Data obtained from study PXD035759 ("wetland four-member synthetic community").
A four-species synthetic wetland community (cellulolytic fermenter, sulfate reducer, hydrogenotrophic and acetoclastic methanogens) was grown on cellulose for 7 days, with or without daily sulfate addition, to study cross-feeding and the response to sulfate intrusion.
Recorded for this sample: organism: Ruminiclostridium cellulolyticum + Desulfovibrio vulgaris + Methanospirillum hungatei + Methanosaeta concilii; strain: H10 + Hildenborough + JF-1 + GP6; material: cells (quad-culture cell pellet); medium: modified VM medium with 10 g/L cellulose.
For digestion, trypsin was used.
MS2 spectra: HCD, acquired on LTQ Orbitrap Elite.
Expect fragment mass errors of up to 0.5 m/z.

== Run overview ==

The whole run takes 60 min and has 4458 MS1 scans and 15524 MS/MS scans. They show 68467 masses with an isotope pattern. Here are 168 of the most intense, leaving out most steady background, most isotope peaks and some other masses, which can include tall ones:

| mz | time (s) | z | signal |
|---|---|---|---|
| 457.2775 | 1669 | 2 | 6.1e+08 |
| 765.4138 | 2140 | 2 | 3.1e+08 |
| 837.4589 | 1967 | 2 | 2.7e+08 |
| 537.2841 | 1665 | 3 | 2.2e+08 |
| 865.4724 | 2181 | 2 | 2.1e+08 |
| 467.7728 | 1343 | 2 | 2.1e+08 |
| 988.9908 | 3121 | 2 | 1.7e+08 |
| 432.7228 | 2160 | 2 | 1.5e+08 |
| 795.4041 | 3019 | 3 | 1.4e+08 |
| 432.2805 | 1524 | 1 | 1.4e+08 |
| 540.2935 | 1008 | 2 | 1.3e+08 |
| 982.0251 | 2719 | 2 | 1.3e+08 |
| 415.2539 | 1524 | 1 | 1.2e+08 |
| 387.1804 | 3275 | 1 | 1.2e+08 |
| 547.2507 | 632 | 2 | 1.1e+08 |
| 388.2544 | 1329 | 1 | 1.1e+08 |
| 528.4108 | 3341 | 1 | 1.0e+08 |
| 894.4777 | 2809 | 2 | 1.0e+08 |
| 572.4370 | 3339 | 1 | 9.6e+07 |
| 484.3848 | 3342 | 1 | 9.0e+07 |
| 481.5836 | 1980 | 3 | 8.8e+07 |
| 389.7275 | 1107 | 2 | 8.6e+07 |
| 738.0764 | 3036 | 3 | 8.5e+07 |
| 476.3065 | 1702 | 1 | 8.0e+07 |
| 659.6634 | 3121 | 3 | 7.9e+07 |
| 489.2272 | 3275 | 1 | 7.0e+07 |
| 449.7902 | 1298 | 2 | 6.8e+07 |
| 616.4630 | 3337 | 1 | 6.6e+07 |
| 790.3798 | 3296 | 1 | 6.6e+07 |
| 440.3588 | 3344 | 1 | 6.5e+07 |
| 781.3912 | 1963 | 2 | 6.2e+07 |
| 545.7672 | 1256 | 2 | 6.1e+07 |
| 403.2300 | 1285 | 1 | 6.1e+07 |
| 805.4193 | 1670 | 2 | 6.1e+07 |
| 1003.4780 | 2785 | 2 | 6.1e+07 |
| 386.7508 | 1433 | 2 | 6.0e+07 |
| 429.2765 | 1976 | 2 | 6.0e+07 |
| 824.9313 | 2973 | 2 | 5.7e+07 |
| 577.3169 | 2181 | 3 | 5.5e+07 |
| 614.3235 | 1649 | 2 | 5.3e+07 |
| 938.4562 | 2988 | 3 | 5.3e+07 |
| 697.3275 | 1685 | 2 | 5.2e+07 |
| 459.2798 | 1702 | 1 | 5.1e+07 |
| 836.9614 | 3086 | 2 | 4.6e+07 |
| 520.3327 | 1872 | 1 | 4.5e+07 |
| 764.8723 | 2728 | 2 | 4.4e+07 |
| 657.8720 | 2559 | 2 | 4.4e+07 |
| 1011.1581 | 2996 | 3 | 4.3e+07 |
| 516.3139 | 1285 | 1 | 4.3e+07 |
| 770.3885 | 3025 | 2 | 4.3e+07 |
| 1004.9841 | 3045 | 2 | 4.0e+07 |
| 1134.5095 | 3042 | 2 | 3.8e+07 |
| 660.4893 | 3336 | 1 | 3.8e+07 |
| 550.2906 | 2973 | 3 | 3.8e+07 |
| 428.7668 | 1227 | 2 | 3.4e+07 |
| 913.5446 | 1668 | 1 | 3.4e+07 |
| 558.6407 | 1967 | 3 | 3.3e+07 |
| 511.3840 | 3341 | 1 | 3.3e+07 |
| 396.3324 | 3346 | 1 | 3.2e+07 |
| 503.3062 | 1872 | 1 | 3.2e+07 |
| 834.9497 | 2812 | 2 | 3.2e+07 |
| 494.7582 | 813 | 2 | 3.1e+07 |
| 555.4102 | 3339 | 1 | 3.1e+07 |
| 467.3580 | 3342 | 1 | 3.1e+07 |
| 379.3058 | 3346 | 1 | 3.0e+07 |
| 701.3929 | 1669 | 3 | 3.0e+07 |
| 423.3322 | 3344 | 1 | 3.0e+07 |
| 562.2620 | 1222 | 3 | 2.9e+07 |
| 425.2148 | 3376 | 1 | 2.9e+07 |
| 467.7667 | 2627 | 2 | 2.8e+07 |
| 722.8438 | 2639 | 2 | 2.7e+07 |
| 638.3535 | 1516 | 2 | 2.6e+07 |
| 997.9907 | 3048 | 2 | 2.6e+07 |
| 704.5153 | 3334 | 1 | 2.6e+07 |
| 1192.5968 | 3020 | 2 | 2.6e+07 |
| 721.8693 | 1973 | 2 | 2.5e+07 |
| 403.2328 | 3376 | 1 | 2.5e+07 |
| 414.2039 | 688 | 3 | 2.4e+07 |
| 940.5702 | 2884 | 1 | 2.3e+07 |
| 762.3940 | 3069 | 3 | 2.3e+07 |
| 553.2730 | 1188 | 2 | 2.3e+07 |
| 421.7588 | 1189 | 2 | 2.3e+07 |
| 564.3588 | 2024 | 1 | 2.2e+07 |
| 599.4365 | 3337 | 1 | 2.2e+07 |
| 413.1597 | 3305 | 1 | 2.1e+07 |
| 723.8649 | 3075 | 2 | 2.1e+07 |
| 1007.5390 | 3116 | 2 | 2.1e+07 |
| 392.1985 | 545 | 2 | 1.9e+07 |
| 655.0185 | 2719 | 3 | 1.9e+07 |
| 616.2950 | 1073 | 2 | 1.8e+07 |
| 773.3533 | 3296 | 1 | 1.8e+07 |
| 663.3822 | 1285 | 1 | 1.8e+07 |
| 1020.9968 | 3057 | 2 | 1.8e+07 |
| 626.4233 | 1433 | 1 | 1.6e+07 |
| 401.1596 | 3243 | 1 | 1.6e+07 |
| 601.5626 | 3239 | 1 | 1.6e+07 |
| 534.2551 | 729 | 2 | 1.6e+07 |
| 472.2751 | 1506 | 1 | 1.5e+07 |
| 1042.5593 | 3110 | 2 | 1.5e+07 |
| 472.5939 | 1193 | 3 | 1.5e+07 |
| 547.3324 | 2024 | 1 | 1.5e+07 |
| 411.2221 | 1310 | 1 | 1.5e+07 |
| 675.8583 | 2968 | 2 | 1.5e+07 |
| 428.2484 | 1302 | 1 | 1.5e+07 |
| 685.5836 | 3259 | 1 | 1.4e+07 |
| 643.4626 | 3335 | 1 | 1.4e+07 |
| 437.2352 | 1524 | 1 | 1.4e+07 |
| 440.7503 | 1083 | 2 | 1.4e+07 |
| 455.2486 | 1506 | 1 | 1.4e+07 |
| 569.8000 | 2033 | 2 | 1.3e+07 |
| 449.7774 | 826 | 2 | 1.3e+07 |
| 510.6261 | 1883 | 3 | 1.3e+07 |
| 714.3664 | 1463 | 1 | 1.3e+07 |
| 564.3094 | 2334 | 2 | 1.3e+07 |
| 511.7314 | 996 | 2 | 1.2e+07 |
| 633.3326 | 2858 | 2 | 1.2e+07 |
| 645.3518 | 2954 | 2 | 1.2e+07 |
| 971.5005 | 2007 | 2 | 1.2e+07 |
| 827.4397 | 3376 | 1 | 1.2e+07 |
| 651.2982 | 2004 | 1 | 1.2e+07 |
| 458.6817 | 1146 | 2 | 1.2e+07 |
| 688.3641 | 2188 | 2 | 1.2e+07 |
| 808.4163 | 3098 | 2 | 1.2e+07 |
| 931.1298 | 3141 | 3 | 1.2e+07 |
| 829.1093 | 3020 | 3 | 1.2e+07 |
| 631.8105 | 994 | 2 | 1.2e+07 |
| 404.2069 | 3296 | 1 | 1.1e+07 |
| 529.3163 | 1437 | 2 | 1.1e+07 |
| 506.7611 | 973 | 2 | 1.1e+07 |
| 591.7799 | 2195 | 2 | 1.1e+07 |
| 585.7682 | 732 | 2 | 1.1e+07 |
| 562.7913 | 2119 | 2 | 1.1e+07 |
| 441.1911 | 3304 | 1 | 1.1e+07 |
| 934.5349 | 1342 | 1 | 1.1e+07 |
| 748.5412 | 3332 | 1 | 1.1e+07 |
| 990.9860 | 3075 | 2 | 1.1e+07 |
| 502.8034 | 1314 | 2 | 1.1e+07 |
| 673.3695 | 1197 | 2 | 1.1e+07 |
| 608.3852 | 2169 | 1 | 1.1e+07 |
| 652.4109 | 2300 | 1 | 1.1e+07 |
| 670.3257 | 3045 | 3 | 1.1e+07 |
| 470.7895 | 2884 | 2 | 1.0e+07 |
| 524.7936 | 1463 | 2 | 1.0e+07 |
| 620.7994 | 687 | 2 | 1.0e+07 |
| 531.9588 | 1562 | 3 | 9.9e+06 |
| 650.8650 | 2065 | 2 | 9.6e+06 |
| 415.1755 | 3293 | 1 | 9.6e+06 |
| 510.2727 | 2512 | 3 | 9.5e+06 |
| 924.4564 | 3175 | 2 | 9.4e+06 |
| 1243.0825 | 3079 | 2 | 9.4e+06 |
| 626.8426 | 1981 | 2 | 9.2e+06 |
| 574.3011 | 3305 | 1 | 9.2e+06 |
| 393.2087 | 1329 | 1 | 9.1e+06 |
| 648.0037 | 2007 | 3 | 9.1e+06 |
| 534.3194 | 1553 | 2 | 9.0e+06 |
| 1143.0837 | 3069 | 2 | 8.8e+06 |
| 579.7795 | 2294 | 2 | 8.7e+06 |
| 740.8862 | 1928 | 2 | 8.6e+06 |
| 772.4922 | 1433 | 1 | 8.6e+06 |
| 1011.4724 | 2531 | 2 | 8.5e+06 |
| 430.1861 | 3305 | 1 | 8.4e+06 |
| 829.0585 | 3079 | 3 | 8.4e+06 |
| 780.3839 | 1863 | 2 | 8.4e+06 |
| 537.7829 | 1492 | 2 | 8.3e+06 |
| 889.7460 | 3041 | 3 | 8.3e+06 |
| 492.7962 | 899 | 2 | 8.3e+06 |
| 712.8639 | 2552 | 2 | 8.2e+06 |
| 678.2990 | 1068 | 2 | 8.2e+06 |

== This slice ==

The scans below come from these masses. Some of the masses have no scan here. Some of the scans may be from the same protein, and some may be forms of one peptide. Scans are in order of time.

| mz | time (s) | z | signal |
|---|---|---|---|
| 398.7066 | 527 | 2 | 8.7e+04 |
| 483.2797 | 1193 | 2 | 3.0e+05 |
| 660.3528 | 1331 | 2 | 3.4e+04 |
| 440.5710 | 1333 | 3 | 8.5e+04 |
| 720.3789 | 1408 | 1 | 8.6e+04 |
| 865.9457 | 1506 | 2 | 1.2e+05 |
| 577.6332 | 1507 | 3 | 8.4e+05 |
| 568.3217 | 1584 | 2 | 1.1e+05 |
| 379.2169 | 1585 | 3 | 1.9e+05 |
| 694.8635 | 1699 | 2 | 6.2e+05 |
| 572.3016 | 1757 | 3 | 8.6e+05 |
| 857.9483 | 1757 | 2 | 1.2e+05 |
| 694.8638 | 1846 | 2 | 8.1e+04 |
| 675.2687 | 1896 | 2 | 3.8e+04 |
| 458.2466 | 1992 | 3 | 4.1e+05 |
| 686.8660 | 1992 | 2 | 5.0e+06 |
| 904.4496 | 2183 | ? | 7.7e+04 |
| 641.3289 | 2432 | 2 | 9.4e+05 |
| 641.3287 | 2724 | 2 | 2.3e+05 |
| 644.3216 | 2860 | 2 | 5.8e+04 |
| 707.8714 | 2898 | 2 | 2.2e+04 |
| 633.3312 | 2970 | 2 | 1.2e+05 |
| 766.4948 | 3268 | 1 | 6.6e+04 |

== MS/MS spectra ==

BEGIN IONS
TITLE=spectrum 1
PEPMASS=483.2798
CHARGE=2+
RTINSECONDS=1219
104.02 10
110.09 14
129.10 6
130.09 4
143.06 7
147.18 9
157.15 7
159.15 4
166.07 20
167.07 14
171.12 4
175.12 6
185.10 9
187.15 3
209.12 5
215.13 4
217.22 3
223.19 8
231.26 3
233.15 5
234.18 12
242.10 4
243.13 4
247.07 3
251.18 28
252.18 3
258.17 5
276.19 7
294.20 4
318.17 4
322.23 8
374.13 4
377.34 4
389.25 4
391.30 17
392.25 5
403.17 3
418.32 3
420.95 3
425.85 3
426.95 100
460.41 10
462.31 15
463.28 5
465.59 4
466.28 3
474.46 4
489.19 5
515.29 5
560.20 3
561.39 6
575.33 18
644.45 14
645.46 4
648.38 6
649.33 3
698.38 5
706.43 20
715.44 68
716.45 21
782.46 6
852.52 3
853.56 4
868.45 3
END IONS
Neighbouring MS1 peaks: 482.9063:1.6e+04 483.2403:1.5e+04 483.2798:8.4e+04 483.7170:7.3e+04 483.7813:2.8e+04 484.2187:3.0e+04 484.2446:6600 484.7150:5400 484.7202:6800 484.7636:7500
Matches:
1) IHAENILR, 0.98
From: ATP-dependent Clp protease proteolytic subunit (clpP, B8I8F5)
What each peak is:
| m/z | ion |
|---|---|
| 110.09 | immonium H |
| 157.15 | y1-H2O |
| 175.12 | y1 |
| 223.19 | a2 |
| 233.15 | b2-H2O |
| 234.18 | b2-NH3 |
| 251.18 | b2 |
| 294.20 | a3 |
| 322.23 | b3 |
| 426.95 | y7 2+ |
| 515.29 | y4 |
| 644.45 | y5 |
| 645.46 | y5 M+1 |
| 698.38 | y6-NH3 |
| 715.44 | y6 |
| 716.45 | y6 M+1 |
| 852.52 | y7 |

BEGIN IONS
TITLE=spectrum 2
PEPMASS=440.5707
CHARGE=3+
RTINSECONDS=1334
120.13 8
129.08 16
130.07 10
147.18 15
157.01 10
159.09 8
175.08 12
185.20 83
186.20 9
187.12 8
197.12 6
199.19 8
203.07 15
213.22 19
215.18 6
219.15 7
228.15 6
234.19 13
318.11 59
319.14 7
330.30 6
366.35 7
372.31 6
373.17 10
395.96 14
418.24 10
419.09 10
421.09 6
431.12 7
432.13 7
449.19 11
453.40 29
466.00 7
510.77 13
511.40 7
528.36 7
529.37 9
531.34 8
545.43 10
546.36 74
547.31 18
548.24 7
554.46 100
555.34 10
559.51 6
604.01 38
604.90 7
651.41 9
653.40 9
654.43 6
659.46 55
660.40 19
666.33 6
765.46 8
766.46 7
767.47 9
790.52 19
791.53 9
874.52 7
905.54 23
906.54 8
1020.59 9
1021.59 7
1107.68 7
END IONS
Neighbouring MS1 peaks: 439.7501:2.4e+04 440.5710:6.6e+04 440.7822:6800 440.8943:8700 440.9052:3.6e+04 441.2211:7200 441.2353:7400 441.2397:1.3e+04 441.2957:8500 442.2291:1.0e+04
Matches:
1) IVSDDMIGRVSK, 0.99
From: Plasmid maintenance system antidote protein, XRE family (Ccel_1150, B8I007)
What each peak is:
| m/z | ion |
|---|---|
| 129.08 | y1-H2O |
| 147.18 | y1 |
| 185.20 | a2 |
| 213.22 | b2 |
| 234.19 | y2 |
| 330.30 | y6 2+ |
| 395.96 | y7 2+ |
| 453.40 | y8 2+ |
| 510.77 | y9 2+ |
| 528.36 | y5-H2O |
| 529.37 | y5-NH3 |
| 545.43 | y10-H2O 2+ |
| 546.36 | y5 |
| 547.31 | y5 M+1 |
| 554.46 | y10 2+ |
| 604.01 | y11 2+ |
| 659.46 | y6 |
| 660.40 | y6 M+1 |
| 790.52 | y7 |
| 791.53 | y7 M+1 |
| 905.54 | y8 |
| 906.54 | y8 M+1 |
| 1020.59 | y9 |
| 1021.59 | y9 M+1 |
| 1107.68 | y10 |

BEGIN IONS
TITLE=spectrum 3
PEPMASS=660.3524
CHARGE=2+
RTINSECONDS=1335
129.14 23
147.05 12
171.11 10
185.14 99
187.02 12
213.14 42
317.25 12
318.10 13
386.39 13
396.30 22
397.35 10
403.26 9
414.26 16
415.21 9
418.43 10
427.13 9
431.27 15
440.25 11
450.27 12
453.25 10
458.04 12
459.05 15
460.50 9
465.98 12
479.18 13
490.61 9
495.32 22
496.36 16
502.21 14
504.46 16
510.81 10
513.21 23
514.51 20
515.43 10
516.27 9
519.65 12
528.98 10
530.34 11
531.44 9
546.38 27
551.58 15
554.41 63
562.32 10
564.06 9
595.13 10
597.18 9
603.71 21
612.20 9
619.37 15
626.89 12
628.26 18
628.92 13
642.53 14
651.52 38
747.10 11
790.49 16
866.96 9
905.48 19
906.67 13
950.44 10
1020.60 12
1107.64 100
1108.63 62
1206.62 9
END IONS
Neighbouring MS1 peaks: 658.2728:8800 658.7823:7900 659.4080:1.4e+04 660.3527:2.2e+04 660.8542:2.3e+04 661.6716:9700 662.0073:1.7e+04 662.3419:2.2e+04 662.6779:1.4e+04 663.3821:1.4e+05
The same neutral mass as scan 2, at another charge and at about the same time. Recurring here: scan 2's y5, y7, y8, y8 2+, y9, y9 2+, y10 and y10 2+.
Matches:
1) IVSDDMIGRVSK, 0.99
From: Plasmid maintenance system antidote protein, XRE family (Ccel_1150, B8I007)
What each peak is:
| m/z | ion |
|---|---|
| 129.14 | y1-H2O |
| 147.05 | y1 |
| 185.14 | a2 |
| 213.14 | b2 |
| 415.21 | b4 |
| 453.25 | y8 2+ |
| 510.81 | y9 2+ |
| 530.34 | b5 |
| 546.38 | y5 |
| 554.41 | y10 2+ |
| 651.52 | parent-H2O 2+ |
| 790.49 | y7 |
| 905.48 | y8 |
| 906.67 | y8 M+1 |
| 1020.60 | y9 |
| 1107.64 | y10 |
| 1108.63 | y10 M+1 |
| 1206.62 | y11 |

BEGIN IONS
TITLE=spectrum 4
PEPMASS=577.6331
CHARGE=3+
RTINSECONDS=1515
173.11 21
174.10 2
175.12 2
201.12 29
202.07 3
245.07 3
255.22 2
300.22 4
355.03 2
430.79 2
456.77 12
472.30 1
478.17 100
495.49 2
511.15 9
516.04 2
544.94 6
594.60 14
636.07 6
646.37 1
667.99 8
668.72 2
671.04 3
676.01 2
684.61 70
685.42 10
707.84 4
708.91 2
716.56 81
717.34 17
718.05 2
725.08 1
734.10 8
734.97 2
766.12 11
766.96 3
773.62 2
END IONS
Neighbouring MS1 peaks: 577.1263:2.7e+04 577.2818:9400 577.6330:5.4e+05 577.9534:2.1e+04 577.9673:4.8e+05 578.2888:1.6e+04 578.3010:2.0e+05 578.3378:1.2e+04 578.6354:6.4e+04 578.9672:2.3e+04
Matches:
1) SLVPM[Oxidation]VVEQTNRGER, 0.99
From: ATP-dependent Clp protease proteolytic subunit (clpP, B8I8F5)
What each peak is:
| m/z | ion |
|---|---|
| 173.11 | a2 |
| 175.12 | y1 |
| 201.12 | b2 |
| 300.22 | b3 |
| 478.17 | y12 3+ |
| 511.15 | y13 3+ |
| 544.94 | y9 2+ |
| 594.60 | y10 2+ |
| 667.99 | y11 2+ |
| 716.56 | y12 2+ |
| 766.12 | y13 2+ |

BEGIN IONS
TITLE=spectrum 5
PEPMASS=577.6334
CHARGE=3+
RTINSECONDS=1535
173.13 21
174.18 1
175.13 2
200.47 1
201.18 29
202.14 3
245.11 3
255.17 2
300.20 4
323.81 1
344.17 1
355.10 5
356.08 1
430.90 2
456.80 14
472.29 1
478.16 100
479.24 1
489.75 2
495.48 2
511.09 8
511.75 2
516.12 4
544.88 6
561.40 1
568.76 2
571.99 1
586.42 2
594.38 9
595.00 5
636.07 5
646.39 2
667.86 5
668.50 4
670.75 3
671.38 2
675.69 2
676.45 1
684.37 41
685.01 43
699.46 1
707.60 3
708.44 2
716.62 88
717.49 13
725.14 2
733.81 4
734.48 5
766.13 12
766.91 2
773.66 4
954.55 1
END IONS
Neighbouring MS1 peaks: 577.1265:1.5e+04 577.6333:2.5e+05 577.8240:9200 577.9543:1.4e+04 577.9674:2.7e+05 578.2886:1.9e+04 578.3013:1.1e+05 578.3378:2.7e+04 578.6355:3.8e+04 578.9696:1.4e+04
Same precursor as scan 4 and at about the same time. Recurring here: scan 4's y1, y9 2+, y10 2+, y11 2+, y12 2+, y12 3+, y13 2+ and y13 3+.
Matches:
1) SLVPM[Oxidation]VVEQTNRGER, 0.99
From: ATP-dependent Clp protease proteolytic subunit (clpP, B8I8F5)
What each peak is:
| m/z | ion |
|---|---|
| 173.13 | a2 |
| 175.13 | y1 |
| 201.18 | b2 |
| 300.20 | b3 |
| 478.16 | y12 3+ |
| 511.09 | y13 3+ |
| 544.88 | y9 2+ |
| 594.38 | y10 2+ |
| 667.86 | y11 2+ |
| 716.62 | y12 2+ |
| 766.13 | y13 2+ |

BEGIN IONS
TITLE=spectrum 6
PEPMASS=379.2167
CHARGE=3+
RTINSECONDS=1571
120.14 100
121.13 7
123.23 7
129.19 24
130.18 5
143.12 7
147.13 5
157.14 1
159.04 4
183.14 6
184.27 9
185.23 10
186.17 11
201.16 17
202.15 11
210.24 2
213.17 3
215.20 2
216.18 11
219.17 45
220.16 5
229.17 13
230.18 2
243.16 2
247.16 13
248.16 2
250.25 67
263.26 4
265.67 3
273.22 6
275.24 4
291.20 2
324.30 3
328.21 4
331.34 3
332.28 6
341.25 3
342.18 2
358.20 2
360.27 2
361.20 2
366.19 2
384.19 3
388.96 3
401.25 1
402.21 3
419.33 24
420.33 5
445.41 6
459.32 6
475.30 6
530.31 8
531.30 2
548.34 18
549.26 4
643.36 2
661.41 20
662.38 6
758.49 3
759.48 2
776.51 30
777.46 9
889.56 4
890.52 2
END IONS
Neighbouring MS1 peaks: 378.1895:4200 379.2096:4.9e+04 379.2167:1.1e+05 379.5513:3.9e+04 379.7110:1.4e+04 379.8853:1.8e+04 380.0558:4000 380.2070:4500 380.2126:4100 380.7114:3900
Matches:
1) FVLDIESGKK, 0.99
From: Plasmid maintenance system antidote protein, XRE family (Ccel_1150, B8I007)
What each peak is:
| m/z | ion |
|---|---|
| 120.14 | immonium F |
| 129.19 | y1-H2O or y2-H2O 2+ |
| 147.13 | y1 |
| 210.24 | y4 2+ |
| 219.17 | a2 |
| 229.17 | b2-H2O |
| 247.16 | b2 |
| 275.24 | y2 |
| 331.34 | y6 2+ |
| 360.27 | b3 |
| 388.96 | y7 2+ |
| 419.33 | y4 |
| 420.33 | y4 M+1 |
| 445.41 | y8 2+ |
| 475.30 | b4 |
| 530.31 | y5-H2O |
| 531.30 | y5-H2O M+1 |
| 548.34 | y5 |
| 549.26 | y5 M+1 |
| 661.41 | y6 |
| 662.38 | y6 M+1 |
| 758.49 | y7-H2O |
| 759.48 | y7-H2O M+1 |
| 776.51 | y7 |
| 777.46 | y7 M+1 |
| 889.56 | y8 |
| 890.52 | y8 M+1 |

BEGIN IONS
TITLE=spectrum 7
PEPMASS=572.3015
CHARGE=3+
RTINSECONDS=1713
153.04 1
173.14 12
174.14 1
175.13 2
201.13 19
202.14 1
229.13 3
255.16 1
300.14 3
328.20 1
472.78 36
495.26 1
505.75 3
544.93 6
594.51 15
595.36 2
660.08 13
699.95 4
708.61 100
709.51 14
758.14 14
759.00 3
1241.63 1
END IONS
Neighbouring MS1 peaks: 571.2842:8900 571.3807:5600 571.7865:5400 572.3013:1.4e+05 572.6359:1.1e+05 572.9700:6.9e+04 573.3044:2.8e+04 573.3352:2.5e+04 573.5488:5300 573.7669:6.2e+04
Against scan 4, this peptide measures about 15.99 Da lighter. Recurring here: that scan's b2, b3, y1, y9 2+ and y10 2+. Shifted by that mass, divided by the ion's charge: that scan's y11 2+ to 660.08, y12 2+ to 708.61, y12 3+ to 472.78, y13 2+ to 758.14, y13 3+ to 505.75.
Matches:
1) SLVPMVVEQTNRGER, 0.99
From: ATP-dependent Clp protease proteolytic subunit (clpP, B8I8F5)
What each peak is:
| m/z | ion |
|---|---|
| 173.14 | a2 |
| 175.13 | y1 |
| 201.13 | b2 |
| 300.14 | b3 |
| 472.78 | y12 3+ |
| 505.75 | y13 3+ |
| 544.93 | y9 2+ |
| 594.51 | y10 2+ |
| 660.08 | y11 2+ |
| 708.61 | y12 2+ |
| 758.14 | y13 2+ |

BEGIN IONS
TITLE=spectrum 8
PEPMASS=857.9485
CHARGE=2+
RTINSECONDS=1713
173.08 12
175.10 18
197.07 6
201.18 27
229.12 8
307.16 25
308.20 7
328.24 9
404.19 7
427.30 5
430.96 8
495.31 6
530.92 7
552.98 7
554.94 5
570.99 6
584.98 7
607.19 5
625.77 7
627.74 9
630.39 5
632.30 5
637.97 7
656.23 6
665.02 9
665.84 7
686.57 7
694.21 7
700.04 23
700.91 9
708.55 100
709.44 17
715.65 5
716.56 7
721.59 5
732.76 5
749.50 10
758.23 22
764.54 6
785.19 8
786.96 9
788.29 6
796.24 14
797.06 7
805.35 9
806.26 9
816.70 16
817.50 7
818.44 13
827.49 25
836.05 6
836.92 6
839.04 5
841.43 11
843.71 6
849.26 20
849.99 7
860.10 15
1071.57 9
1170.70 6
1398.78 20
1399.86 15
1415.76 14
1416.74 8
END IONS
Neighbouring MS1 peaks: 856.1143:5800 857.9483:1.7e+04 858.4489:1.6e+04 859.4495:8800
Same neutral mass as scan 7, in a different charge state and at about the same time. Recurring here: scan 7's b2, y1 and y13 2+.
Matches:
1) SLVPMVVEQTNRGER, 0.99
From: ATP-dependent Clp protease proteolytic subunit (clpP, B8I8F5)
What each peak is:
| m/z | ion |
|---|---|
| 173.08 | a2 |
| 175.10 | y1 |
| 201.18 | b2 |
| 430.96 | y7 2+ |
| 495.31 | y8 2+ |
| 708.55 | y12 2+ or b7-H2O |
| 758.23 | y13 2+ |
| 827.49 | a8 |
| 849.26 | parent-H2O 2+ |
| 1071.57 | y9-NH3 |
| 1398.78 | y12-NH3 |
| 1399.86 | y12-NH3 M+1 |
| 1415.76 | y12 |
| 1416.74 | y12 M+1 |

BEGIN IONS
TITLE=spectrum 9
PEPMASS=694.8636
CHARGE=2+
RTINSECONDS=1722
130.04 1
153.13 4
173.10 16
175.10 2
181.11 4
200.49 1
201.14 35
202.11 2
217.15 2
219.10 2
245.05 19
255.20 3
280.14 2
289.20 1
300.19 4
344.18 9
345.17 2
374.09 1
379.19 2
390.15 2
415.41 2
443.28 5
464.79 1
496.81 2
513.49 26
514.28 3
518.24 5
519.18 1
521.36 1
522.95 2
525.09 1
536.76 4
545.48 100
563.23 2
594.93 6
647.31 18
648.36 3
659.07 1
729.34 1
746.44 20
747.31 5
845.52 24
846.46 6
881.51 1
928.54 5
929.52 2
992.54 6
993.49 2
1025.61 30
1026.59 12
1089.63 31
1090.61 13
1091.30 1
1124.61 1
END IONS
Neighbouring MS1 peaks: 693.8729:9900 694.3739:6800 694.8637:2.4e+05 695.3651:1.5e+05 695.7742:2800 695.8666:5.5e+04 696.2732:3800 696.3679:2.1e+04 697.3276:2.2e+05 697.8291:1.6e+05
Relative to scan 4, this peptide measures about 342.16 Da lighter. Recurring here: that scan's b2, b3 and y1. Shifted by that mass, divided by the ion's charge: scan 4's y11 2+ to 496.81 (y8 2+ here), y12 2+ to 545.48 (y9 2+ here), y13 2+ to 594.93 (y10 2+ here).
Matches:
1) SLVPM[Oxidation]VVEQTNR, 0.99
From: ATP-dependent Clp protease proteolytic subunit (clpP, B8I8F5)
What each peak is:
| m/z | ion |
|---|---|
| 173.10 | a2 |
| 175.10 | y1 |
| 201.14 | b2 |
| 289.20 | y2 |
| 300.19 | b3 |
| 390.15 | y3 |
| 496.81 | y8 2+ |
| 518.24 | y4 |
| 519.18 | y4 M+1 |
| 545.48 | y9 2+ |
| 594.93 | y10 2+ |
| 647.31 | y5 |
| 648.36 | y5 M+1 |
| 746.44 | y6 |
| 747.31 | y6 M+1 |
| 845.52 | y7 |
| 846.46 | y7 M+1 |
| 992.54 | y8 |
| 993.49 | y8 M+1 |
| 1089.63 | y9 |
| 1090.61 | y9 M+1 |

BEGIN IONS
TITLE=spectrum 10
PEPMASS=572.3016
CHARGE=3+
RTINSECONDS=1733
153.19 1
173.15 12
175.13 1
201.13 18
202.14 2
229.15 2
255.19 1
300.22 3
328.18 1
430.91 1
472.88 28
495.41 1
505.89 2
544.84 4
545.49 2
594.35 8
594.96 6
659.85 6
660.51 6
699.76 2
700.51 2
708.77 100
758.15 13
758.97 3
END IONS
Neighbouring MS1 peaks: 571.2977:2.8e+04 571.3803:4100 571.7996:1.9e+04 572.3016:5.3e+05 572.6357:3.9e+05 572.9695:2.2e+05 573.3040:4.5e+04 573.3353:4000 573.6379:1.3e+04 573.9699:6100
Same precursor as scan 7 and at about the same time. Recurring here: that scan's b3, y9 2+, y10 2+, y11 2+, y12 2+, y12 3+, y13 2+ and y13 3+.
Matches:
1) SLVPMVVEQTNRGER, 0.99
From: ATP-dependent Clp protease proteolytic subunit (clpP, B8I8F5)
What each peak is:
| m/z | ion |
|---|---|
| 173.15 | a2 |
| 201.13 | b2 |
| 300.22 | b3 |
| 472.88 | y12 3+ |
| 505.89 | y13 3+ |
| 544.84 | y9 2+ |
| 594.35 | y10 2+ |
| 659.85 | y11 2+ |
| 708.77 | y12 2+ |
| 758.15 | y13 2+ |

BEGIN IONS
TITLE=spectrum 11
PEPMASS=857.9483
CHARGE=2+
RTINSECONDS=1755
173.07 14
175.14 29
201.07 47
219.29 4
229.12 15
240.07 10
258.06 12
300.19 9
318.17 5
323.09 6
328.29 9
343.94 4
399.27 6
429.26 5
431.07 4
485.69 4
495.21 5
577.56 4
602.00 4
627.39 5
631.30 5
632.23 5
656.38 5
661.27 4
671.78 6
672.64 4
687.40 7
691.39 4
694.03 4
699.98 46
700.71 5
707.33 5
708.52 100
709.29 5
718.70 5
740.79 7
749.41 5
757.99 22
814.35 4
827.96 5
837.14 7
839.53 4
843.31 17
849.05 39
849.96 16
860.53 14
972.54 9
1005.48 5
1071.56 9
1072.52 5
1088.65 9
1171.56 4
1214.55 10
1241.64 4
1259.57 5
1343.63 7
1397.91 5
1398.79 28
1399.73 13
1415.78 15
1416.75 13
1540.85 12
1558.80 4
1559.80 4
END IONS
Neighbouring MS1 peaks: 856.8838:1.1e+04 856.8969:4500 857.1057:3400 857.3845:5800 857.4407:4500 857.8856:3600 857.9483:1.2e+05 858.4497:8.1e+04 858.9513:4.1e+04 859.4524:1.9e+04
The same precursor as scan 8. Shared peaks include scan 8's b2, y1, y8 2+, y12 and y13 2+.
Matches:
1) SLVPMVVEQTNRGER, 0.99
From: ATP-dependent Clp protease proteolytic subunit (clpP, B8I8F5)
What each peak is:
| m/z | ion |
|---|---|
| 173.07 | a2 |
| 175.14 | y1 |
| 201.07 | b2 |
| 300.19 | b3 |
| 495.21 | y8 2+ |
| 627.39 | b6 |
| 631.30 | y5 |
| 708.52 | y12 2+ |
| 757.99 | y13 2+ |
| 849.05 | parent-H2O 2+ |
| 860.53 | y7 |
| 972.54 | y8-NH3 |
| 1071.56 | y9-NH3 |
| 1072.52 | y9-NH3 M+1 |
| 1088.65 | y9 |
| 1398.79 | y12-NH3 |
| 1399.73 | y12-NH3 M+1 |
| 1415.78 | y12 |
| 1416.75 | y12 M+1 |
| 1540.85 | b14 |

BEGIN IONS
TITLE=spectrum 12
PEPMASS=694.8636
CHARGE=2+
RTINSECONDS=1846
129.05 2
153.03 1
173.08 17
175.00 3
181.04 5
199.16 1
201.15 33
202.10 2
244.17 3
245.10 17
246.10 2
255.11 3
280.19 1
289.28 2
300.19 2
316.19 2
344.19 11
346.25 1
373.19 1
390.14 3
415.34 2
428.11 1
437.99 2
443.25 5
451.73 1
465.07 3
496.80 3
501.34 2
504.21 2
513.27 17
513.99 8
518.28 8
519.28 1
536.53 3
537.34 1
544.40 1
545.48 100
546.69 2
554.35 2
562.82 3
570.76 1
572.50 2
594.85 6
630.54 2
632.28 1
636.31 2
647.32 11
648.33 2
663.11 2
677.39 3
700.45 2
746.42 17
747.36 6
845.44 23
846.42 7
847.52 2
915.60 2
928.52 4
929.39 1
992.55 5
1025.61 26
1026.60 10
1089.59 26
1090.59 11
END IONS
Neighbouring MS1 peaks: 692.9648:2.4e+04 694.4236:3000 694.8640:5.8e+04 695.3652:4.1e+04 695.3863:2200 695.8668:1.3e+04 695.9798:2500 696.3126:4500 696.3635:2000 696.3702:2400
Same precursor as scan 9, but 2 min later. Shared peaks include scan 9's y5, y6, y7, y8, y8 2+, y9, y9 2+ and y10 2+.
Matches:
1) SLVPM[Oxidation]VVEQTNR, 0.99
From: ATP-dependent Clp protease proteolytic subunit (clpP, B8I8F5)
What each peak is:
| m/z | ion |
|---|---|
| 173.08 | a2 |
| 175.00 | y1 |
| 201.15 | b2 |
| 390.14 | y3 |
| 496.80 | y8 2+ |
| 518.28 | y4 |
| 519.28 | y4 M+1 |
| 545.48 | y9 2+ |
| 594.85 | y10 2+ |
| 647.32 | y5 |
| 648.33 | y5 M+1 |
| 746.42 | y6 |
| 747.36 | y6 M+1 |
| 845.44 | y7 |
| 846.42 | y7 M+1 |
| 992.55 | y8 |
| 1089.59 | y9 |
| 1090.59 | y9 M+1 |

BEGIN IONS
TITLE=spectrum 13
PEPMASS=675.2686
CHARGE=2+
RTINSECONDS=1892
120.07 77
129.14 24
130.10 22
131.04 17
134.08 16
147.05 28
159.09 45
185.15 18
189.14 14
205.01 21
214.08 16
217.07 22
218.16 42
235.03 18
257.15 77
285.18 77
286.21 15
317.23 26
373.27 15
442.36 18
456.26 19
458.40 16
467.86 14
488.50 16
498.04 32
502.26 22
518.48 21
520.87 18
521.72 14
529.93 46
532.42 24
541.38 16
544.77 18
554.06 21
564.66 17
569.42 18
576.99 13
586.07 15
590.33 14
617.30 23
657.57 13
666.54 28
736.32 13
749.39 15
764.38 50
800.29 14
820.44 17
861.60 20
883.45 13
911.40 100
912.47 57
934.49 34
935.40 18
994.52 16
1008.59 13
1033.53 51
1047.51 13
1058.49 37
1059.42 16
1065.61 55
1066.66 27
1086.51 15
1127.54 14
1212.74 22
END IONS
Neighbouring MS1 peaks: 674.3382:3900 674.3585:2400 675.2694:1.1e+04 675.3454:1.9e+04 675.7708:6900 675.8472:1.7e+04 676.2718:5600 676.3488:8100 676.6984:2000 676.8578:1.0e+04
Matches:
1) DTERDFFM[Oxidation]SAD, 0.99
From: ATP-dependent Clp protease proteolytic subunit (clpP, B8I8F5)
What each peak is:
| m/z | ion |
|---|---|
| 120.07 | immonium F |
| 134.08 | y1 |
| 189.14 | a2 |
| 205.01 | y2 |
| 217.07 | b2 |
| 456.26 | b7 2+ |
| 502.26 | b4 |
| 529.93 | b8 2+ |
| 617.30 | b5 |
| 666.54 | parent-H2O 2+ |
| 736.32 | a6 |
| 764.38 | b6 |
| 883.45 | a7 |
| 911.40 | b7 |
| 912.47 | b7 M+1 |
| 1058.49 | b8 |
| 1059.42 | b8 M+1 |
| 1127.54 | b9-H2O |

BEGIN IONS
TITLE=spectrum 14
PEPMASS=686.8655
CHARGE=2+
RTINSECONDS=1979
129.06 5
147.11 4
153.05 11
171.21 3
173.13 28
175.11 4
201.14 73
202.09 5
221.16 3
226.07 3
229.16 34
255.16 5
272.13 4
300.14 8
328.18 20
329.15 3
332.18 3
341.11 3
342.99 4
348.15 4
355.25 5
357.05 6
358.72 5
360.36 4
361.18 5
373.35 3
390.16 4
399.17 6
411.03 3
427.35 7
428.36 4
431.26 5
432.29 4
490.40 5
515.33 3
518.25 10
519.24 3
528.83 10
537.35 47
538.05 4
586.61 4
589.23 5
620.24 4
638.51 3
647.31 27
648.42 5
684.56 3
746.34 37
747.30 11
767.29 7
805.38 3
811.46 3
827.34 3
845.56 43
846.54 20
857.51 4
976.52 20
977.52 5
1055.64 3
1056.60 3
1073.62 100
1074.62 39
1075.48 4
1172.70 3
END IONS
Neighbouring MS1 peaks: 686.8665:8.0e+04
Relative to scan 9, this peptide measures about 16.00 Da lighter. Recurring here: scan 9's b2, b3, y1, y3, y4, y5, y6 and y7. Moved by the same mass, divided by the ion's charge: that scan's y8 to 976.52, y9 to 1073.62, y9 2+ to 537.35.
Matches:
1) SLVPMVVEQTNR, 0.99
From: ATP-dependent Clp protease proteolytic subunit (clpP, B8I8F5)
What each peak is:
| m/z | ion |
|---|---|
| 173.13 | a2 |
| 175.11 | y1 |
| 201.14 | b2 |
| 300.14 | b3 |
| 390.16 | y3 |
| 518.25 | y4 |
| 519.24 | y4 M+1 |
| 537.35 | y9 2+ |
| 647.31 | y5 |
| 648.42 | y5 M+1 |
| 746.34 | y6 |
| 747.30 | y6 M+1 |
| 845.56 | y7 |
| 846.54 | y7 M+1 |
| 976.52 | y8 |
| 977.52 | y8 M+1 |
| 1073.62 | y9 |
| 1074.62 | y9 M+1 |
| 1172.70 | y10 |

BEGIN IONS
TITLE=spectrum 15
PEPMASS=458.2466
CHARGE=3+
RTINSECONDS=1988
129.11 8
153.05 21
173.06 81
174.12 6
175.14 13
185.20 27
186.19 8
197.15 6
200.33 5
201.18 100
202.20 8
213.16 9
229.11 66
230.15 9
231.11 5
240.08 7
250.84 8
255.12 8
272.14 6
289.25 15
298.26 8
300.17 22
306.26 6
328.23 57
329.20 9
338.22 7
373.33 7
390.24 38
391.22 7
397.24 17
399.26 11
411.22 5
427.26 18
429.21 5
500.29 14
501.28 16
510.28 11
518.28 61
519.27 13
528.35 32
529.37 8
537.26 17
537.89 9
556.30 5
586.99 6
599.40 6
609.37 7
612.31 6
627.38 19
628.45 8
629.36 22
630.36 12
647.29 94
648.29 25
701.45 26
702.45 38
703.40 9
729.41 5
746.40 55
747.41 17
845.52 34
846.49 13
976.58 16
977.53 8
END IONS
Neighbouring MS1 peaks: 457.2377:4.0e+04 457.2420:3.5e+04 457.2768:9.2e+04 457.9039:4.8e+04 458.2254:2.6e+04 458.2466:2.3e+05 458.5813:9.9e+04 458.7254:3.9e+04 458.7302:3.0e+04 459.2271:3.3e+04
The same neutral mass as scan 14, at another charge and at about the same time. Shared peaks include scan 14's y1, y3, y4, y5, y6, y7, y8 and y9 2+.
Matches:
1) SLVPMVVEQTNR, 0.99
From: ATP-dependent Clp protease proteolytic subunit (clpP, B8I8F5)
What each peak is:
| m/z | ion |
|---|---|
| 173.06 | a2 |
| 175.14 | y1 |
| 201.18 | b2 |
| 289.25 | y2 |
| 300.17 | b3 |
| 390.24 | y3 |
| 391.22 | y3 M+1 |
| 397.24 | b4 |
| 500.29 | y4-H2O or a5 |
| 501.28 | y4-NH3 |
| 510.28 | b5-H2O |
| 518.28 | y4 |
| 519.27 | y4 M+1 |
| 528.35 | b5 |
| 529.37 | b5 M+1 |
| 537.26 | y9 2+ |
| 586.99 | y10 2+ |
| 609.37 | b6-H2O |
| 627.38 | b6 |
| 628.45 | b6 M+1 |
| 629.36 | y5-H2O |
| 647.29 | y5 |
| 648.29 | y5 M+1 |
| 729.41 | y6-NH3 |
| 746.40 | y6 |
| 747.41 | y6 M+1 |
| 845.52 | y7 |
| 846.49 | y7 M+1 |
| 976.58 | y8 |
| 977.53 | y8 M+1 |

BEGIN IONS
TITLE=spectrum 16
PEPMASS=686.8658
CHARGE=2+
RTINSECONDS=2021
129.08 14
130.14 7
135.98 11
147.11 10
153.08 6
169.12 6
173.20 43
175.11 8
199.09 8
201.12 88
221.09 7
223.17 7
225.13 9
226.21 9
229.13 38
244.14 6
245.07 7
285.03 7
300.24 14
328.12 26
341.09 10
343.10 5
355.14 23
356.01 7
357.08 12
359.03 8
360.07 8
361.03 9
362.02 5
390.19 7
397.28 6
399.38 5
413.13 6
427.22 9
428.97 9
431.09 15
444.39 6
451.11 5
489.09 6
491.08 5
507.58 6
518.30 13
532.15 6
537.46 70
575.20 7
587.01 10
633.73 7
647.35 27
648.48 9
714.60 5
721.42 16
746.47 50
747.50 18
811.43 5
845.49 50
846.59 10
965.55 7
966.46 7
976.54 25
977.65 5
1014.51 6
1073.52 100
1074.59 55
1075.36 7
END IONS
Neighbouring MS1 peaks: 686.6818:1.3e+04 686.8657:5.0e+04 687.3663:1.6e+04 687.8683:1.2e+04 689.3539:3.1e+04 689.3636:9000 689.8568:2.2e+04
The same precursor as scan 14. The peaks in common include scan 14's y3, y4, y5, y6, y7, y8, y9 and y9 2+.
Matches:
1) SLVPMVVEQTNR, 0.99
From: ATP-dependent Clp protease proteolytic subunit (clpP, B8I8F5)
What each peak is:
| m/z | ion |
|---|---|
| 173.20 | a2 |
| 175.11 | y1 |
| 201.12 | b2 |
| 300.24 | b3 |
| 390.19 | y3 |
| 397.28 | b4 |
| 518.30 | y4 |
| 537.46 | y9 2+ |
| 587.01 | y10 2+ |
| 647.35 | y5 |
| 648.48 | y5 M+1 |
| 746.47 | y6 |
| 747.50 | y6 M+1 |
| 845.49 | y7 |
| 846.59 | y7 M+1 |
| 965.55 | b9-H2O |
| 976.54 | y8 |
| 977.65 | y8 M+1 |
| 1073.52 | y9 |
| 1074.59 | y9 M+1 |

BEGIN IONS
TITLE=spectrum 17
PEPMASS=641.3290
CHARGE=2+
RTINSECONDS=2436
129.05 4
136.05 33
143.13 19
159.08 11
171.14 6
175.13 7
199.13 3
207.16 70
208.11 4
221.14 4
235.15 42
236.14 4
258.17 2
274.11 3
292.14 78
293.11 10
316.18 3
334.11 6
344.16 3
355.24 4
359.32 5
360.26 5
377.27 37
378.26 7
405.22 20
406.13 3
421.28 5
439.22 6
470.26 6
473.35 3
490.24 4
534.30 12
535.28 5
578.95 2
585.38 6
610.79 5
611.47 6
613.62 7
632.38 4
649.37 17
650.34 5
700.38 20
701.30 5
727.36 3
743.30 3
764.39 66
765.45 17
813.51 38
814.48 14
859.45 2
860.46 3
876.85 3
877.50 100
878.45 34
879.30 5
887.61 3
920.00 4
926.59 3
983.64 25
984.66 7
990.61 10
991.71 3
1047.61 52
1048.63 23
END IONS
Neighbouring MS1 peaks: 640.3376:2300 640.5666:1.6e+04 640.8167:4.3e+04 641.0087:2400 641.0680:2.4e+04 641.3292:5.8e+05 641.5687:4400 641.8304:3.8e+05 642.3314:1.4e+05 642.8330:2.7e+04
Matches:
1) AYGIIDDIM[Oxidation]VR, 0.99
From: ATP-dependent Clp protease proteolytic subunit (clpP, B8I8F5)
What each peak is:
| m/z | ion |
|---|---|
| 136.05 | immonium Y |
| 175.13 | y1 |
| 207.16 | a2 |
| 235.15 | b2 |
| 292.14 | b3 |
| 377.27 | a4 |
| 405.22 | b4 |
| 406.13 | b4 M+1 |
| 421.28 | y3 |
| 439.22 | y7 2+ |
| 534.30 | y4 |
| 535.28 | y4 M+1 |
| 649.37 | y5 |
| 650.34 | y5 M+1 |
| 764.39 | y6 |
| 765.45 | y6 M+1 |
| 859.45 | y7-H2O |
| 860.46 | y7-NH3 |
| 877.50 | y7 |
| 878.45 | y7 M+1 |
| 990.61 | y8 |
| 991.71 | y8 M+1 |
| 1047.61 | y9 |
| 1048.63 | y9 M+1 |

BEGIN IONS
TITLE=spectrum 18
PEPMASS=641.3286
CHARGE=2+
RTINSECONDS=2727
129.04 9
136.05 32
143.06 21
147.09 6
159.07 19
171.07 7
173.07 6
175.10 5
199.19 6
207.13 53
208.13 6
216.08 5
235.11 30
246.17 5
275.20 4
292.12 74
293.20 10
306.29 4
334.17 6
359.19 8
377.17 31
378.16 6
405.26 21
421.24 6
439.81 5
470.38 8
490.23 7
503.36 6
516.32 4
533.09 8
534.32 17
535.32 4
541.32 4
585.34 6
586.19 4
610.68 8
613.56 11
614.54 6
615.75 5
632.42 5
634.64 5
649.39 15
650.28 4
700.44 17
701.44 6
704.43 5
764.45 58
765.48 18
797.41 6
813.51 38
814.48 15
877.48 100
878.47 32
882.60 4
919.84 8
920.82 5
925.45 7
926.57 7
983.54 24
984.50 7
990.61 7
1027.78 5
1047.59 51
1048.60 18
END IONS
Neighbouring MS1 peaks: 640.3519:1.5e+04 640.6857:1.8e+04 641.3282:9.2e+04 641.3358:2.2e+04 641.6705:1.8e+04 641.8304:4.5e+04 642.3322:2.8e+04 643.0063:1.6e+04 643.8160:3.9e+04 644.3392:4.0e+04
Same precursor as scan 17, but 5 min later. Recurring here: scan 17's b4, y1, y3, y4, y5, y6, y7 and y9.
Matches:
1) AYGIIDDIM[Oxidation]VR, 0.99
From: ATP-dependent Clp protease proteolytic subunit (clpP, B8I8F5)
What each peak is:
| m/z | ion |
|---|---|
| 136.05 | immonium Y |
| 175.10 | y1 |
| 207.13 | a2 |
| 235.11 | b2 |
| 292.12 | b3 |
| 377.17 | a4 |
| 405.26 | b4 |
| 421.24 | y3 |
| 516.32 | y4-H2O |
| 534.32 | y4 |
| 535.32 | y4 M+1 |
| 649.39 | y5 |
| 650.28 | y5 M+1 |
| 764.45 | y6 |
| 765.48 | y6 M+1 |
| 877.48 | y7 |
| 878.47 | y7 M+1 |
| 1047.59 | y9 |
| 1048.60 | y9 M+1 |

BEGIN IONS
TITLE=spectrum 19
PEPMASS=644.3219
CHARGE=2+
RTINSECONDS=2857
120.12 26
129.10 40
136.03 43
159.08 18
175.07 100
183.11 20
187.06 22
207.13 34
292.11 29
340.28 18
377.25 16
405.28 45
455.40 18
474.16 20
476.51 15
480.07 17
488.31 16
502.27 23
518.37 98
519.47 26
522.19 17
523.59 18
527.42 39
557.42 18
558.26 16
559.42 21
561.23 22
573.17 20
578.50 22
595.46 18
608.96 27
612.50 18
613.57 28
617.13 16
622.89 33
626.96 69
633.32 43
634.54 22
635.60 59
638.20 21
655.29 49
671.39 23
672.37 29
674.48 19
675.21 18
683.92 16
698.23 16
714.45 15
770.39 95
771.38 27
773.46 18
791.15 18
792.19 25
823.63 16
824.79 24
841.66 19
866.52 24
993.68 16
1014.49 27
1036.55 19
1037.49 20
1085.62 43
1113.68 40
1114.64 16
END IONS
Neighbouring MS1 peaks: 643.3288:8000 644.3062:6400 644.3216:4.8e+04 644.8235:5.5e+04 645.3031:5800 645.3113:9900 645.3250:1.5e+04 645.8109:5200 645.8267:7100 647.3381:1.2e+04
Compared with scan 17, the neutral mass is about 5.99 Da heavier. The peaks in common include scan 17's b3 and y1. Shifted by that mass: that scan's y5 to 655.29, y6 to 770.39.
Matches:
1) AYGIIDDIMVR plus a sodium ion in place of a proton (+21.982 Da), site not determined, 0.90
From: ATP-dependent Clp protease proteolytic subunit (clpP, B8I8F5)
What each peak is:
| m/z | ion |
|---|---|
| 136.03 | immonium Y |
| 175.07 | y1 |
| 207.13 | a2 |
| 292.11 | b3 |
| 377.25 | a4 |
| 405.28 | y3 or b4 |
| 518.37 | y4 or b5 |
| 527.42 | y9 2+ |
| 608.96 | y10 2+ |
| 633.32 | b6 |
| 635.60 | parent-H2O 2+ |
| 655.29 | y5 |
| 770.39 | y6 |
| 771.38 | y6 M+1 |
| 1014.49 | b9 |
| 1036.55 | y9-NH3 |
| 1113.68 | b10 |
| 1114.64 | b10 M+1 |

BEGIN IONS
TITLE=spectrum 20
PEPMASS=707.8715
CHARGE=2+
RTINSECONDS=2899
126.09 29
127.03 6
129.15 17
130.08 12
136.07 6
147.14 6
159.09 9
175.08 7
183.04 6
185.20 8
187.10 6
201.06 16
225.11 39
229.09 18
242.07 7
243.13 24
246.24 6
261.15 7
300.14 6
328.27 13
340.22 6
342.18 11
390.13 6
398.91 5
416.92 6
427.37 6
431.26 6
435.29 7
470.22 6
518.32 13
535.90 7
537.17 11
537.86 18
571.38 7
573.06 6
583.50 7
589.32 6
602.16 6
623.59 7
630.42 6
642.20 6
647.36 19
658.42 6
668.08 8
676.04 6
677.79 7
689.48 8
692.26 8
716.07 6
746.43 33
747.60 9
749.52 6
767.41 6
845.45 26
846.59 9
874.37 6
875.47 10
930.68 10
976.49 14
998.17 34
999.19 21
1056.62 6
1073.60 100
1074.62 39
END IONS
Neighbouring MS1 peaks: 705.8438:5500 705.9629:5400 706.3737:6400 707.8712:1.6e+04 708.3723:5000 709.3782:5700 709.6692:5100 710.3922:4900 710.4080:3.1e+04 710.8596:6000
Relative to scan 15, the neutral mass is about 42.01 Da heavier. The peaks in common include scan 15's y1, y3, y4, y5, y6, y7, y8 and y9 2+. Moved by the same mass: that scan's b2 to 243.13, b3 to 342.18.
Matches:
1) [Acetyl]-SLVPMVVEQTNR, 0.99
From: ATP-dependent Clp protease proteolytic subunit (clpP, B8I8F5)
What each peak is:
| m/z | ion |
|---|---|
| 130.08 | b1 |
| 175.08 | y1 |
| 225.11 | b2-H2O |
| 243.13 | b2 |
| 342.18 | b3 |
| 390.13 | y3 |
| 518.32 | y4 |
| 537.17 | y9 2+ |
| 647.36 | y5 |
| 746.43 | y6 |
| 747.60 | y6 M+1 |
| 845.45 | y7 |
| 846.59 | y7 M+1 |
| 976.49 | y8 |
| 1056.62 | y9-NH3 |
| 1073.60 | y9 |
| 1074.62 | y9 M+1 |

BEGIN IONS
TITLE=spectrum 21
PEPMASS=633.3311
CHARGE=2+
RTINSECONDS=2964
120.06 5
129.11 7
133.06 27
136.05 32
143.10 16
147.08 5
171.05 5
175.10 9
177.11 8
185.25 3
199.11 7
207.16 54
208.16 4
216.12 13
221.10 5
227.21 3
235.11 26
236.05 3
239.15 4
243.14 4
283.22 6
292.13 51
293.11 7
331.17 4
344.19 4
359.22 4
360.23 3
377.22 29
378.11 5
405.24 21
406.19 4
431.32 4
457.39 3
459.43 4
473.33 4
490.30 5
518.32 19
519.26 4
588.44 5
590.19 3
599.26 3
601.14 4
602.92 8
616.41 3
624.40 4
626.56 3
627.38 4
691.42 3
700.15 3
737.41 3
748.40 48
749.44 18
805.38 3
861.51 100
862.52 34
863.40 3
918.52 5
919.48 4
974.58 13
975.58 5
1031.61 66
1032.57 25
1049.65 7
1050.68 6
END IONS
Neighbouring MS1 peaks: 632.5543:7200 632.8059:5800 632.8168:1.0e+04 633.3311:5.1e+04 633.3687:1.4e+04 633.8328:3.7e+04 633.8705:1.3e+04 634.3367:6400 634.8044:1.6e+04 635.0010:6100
Against scan 18, the neutral mass is about 16.00 Da lighter. Shared peaks include scan 18's b2, b3 and y1. Shifted by that mass: scan 18's y6 to 748.40, y7 to 861.51, y9 to 1031.61.
Matches:
1) AYGIIDDIMVR, 0.99
From: ATP-dependent Clp protease proteolytic subunit (clpP, B8I8F5)
What each peak is:
| m/z | ion |
|---|---|
| 136.05 | immonium Y |
| 175.10 | y1 |
| 207.16 | a2 |
| 235.11 | b2 |
| 292.13 | b3 |
| 377.22 | a4 |
| 405.24 | b4 or y3 |
| 490.30 | a5 |
| 518.32 | y4 or b5 |
| 624.40 | parent-H2O 2+ |
| 748.40 | y6 |
| 749.44 | y6 M+1 |
| 861.51 | y7 |
| 862.52 | y7 M+1 |
| 974.58 | y8 |
| 975.58 | y8 M+1 |
| 1031.61 | y9 |
| 1032.57 | y9 M+1 |

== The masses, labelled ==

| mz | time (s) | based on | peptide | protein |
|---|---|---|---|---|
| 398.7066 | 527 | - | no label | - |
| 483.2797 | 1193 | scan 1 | IHAENILR | clpP |
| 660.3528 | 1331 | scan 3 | IVSDDMIGRVSK | Plasmid maintenance system antidote protein, XRE family (B8I007) |
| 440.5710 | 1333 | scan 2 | IVSDDMIGRVSK | Plasmid maintenance system antidote protein, XRE family (B8I007) |
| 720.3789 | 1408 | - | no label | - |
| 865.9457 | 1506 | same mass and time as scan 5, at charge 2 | SLVPM[Oxidation]VVEQTNRGER | clpP |
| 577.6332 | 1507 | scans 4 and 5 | SLVPM[Oxidation]VVEQTNRGER | clpP |
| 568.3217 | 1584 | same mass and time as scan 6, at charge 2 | FVLDIESGKK | Plasmid maintenance system antidote protein, XRE family (B8I007) |
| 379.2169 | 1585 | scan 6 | FVLDIESGKK | Plasmid maintenance system antidote protein, XRE family (B8I007) |
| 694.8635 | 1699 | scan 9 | SLVPM[Oxidation]VVEQTNR | clpP |
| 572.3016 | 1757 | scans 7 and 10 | SLVPMVVEQTNRGER | clpP |
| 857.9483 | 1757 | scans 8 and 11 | SLVPMVVEQTNRGER | clpP |
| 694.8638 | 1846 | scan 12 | SLVPM[Oxidation]VVEQTNR | clpP |
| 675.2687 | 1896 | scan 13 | DTERDFFM[Oxidation]SAD | clpP |
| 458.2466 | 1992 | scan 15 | SLVPMVVEQTNR | clpP |
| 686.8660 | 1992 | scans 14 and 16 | SLVPMVVEQTNR | clpP |
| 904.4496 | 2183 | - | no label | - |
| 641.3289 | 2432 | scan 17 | AYGIIDDIM[Oxidation]VR | clpP |
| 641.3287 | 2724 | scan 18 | AYGIIDDIM[Oxidation]VR | clpP |
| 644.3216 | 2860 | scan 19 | AYGIIDDIMVR with a sodium ion in place of a proton (+21.982 Da); the site is not settled | clpP |
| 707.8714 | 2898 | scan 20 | [Acetyl]-SLVPMVVEQTNR | clpP |
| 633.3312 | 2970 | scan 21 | AYGIIDDIMVR | clpP |
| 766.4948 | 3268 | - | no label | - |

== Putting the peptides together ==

- Scans 1, 4, 5, 7, 8, 9, 10, 11, 12, 13, 14, 15, 16, 17, 18, 19, 20 and 21: 5 peptides of ATP-dependent Clp protease proteolytic subunit (clpP, B8I8F5). These scans cover residues 2-16, 138-145, 168-178 and 182-192 of its 194 residues.
- Scans 2, 3 and 6: 2 peptides of Plasmid maintenance system antidote protein, XRE family (Ccel_1150, B8I007). These scans cover residues 32-53 of its 230 residues.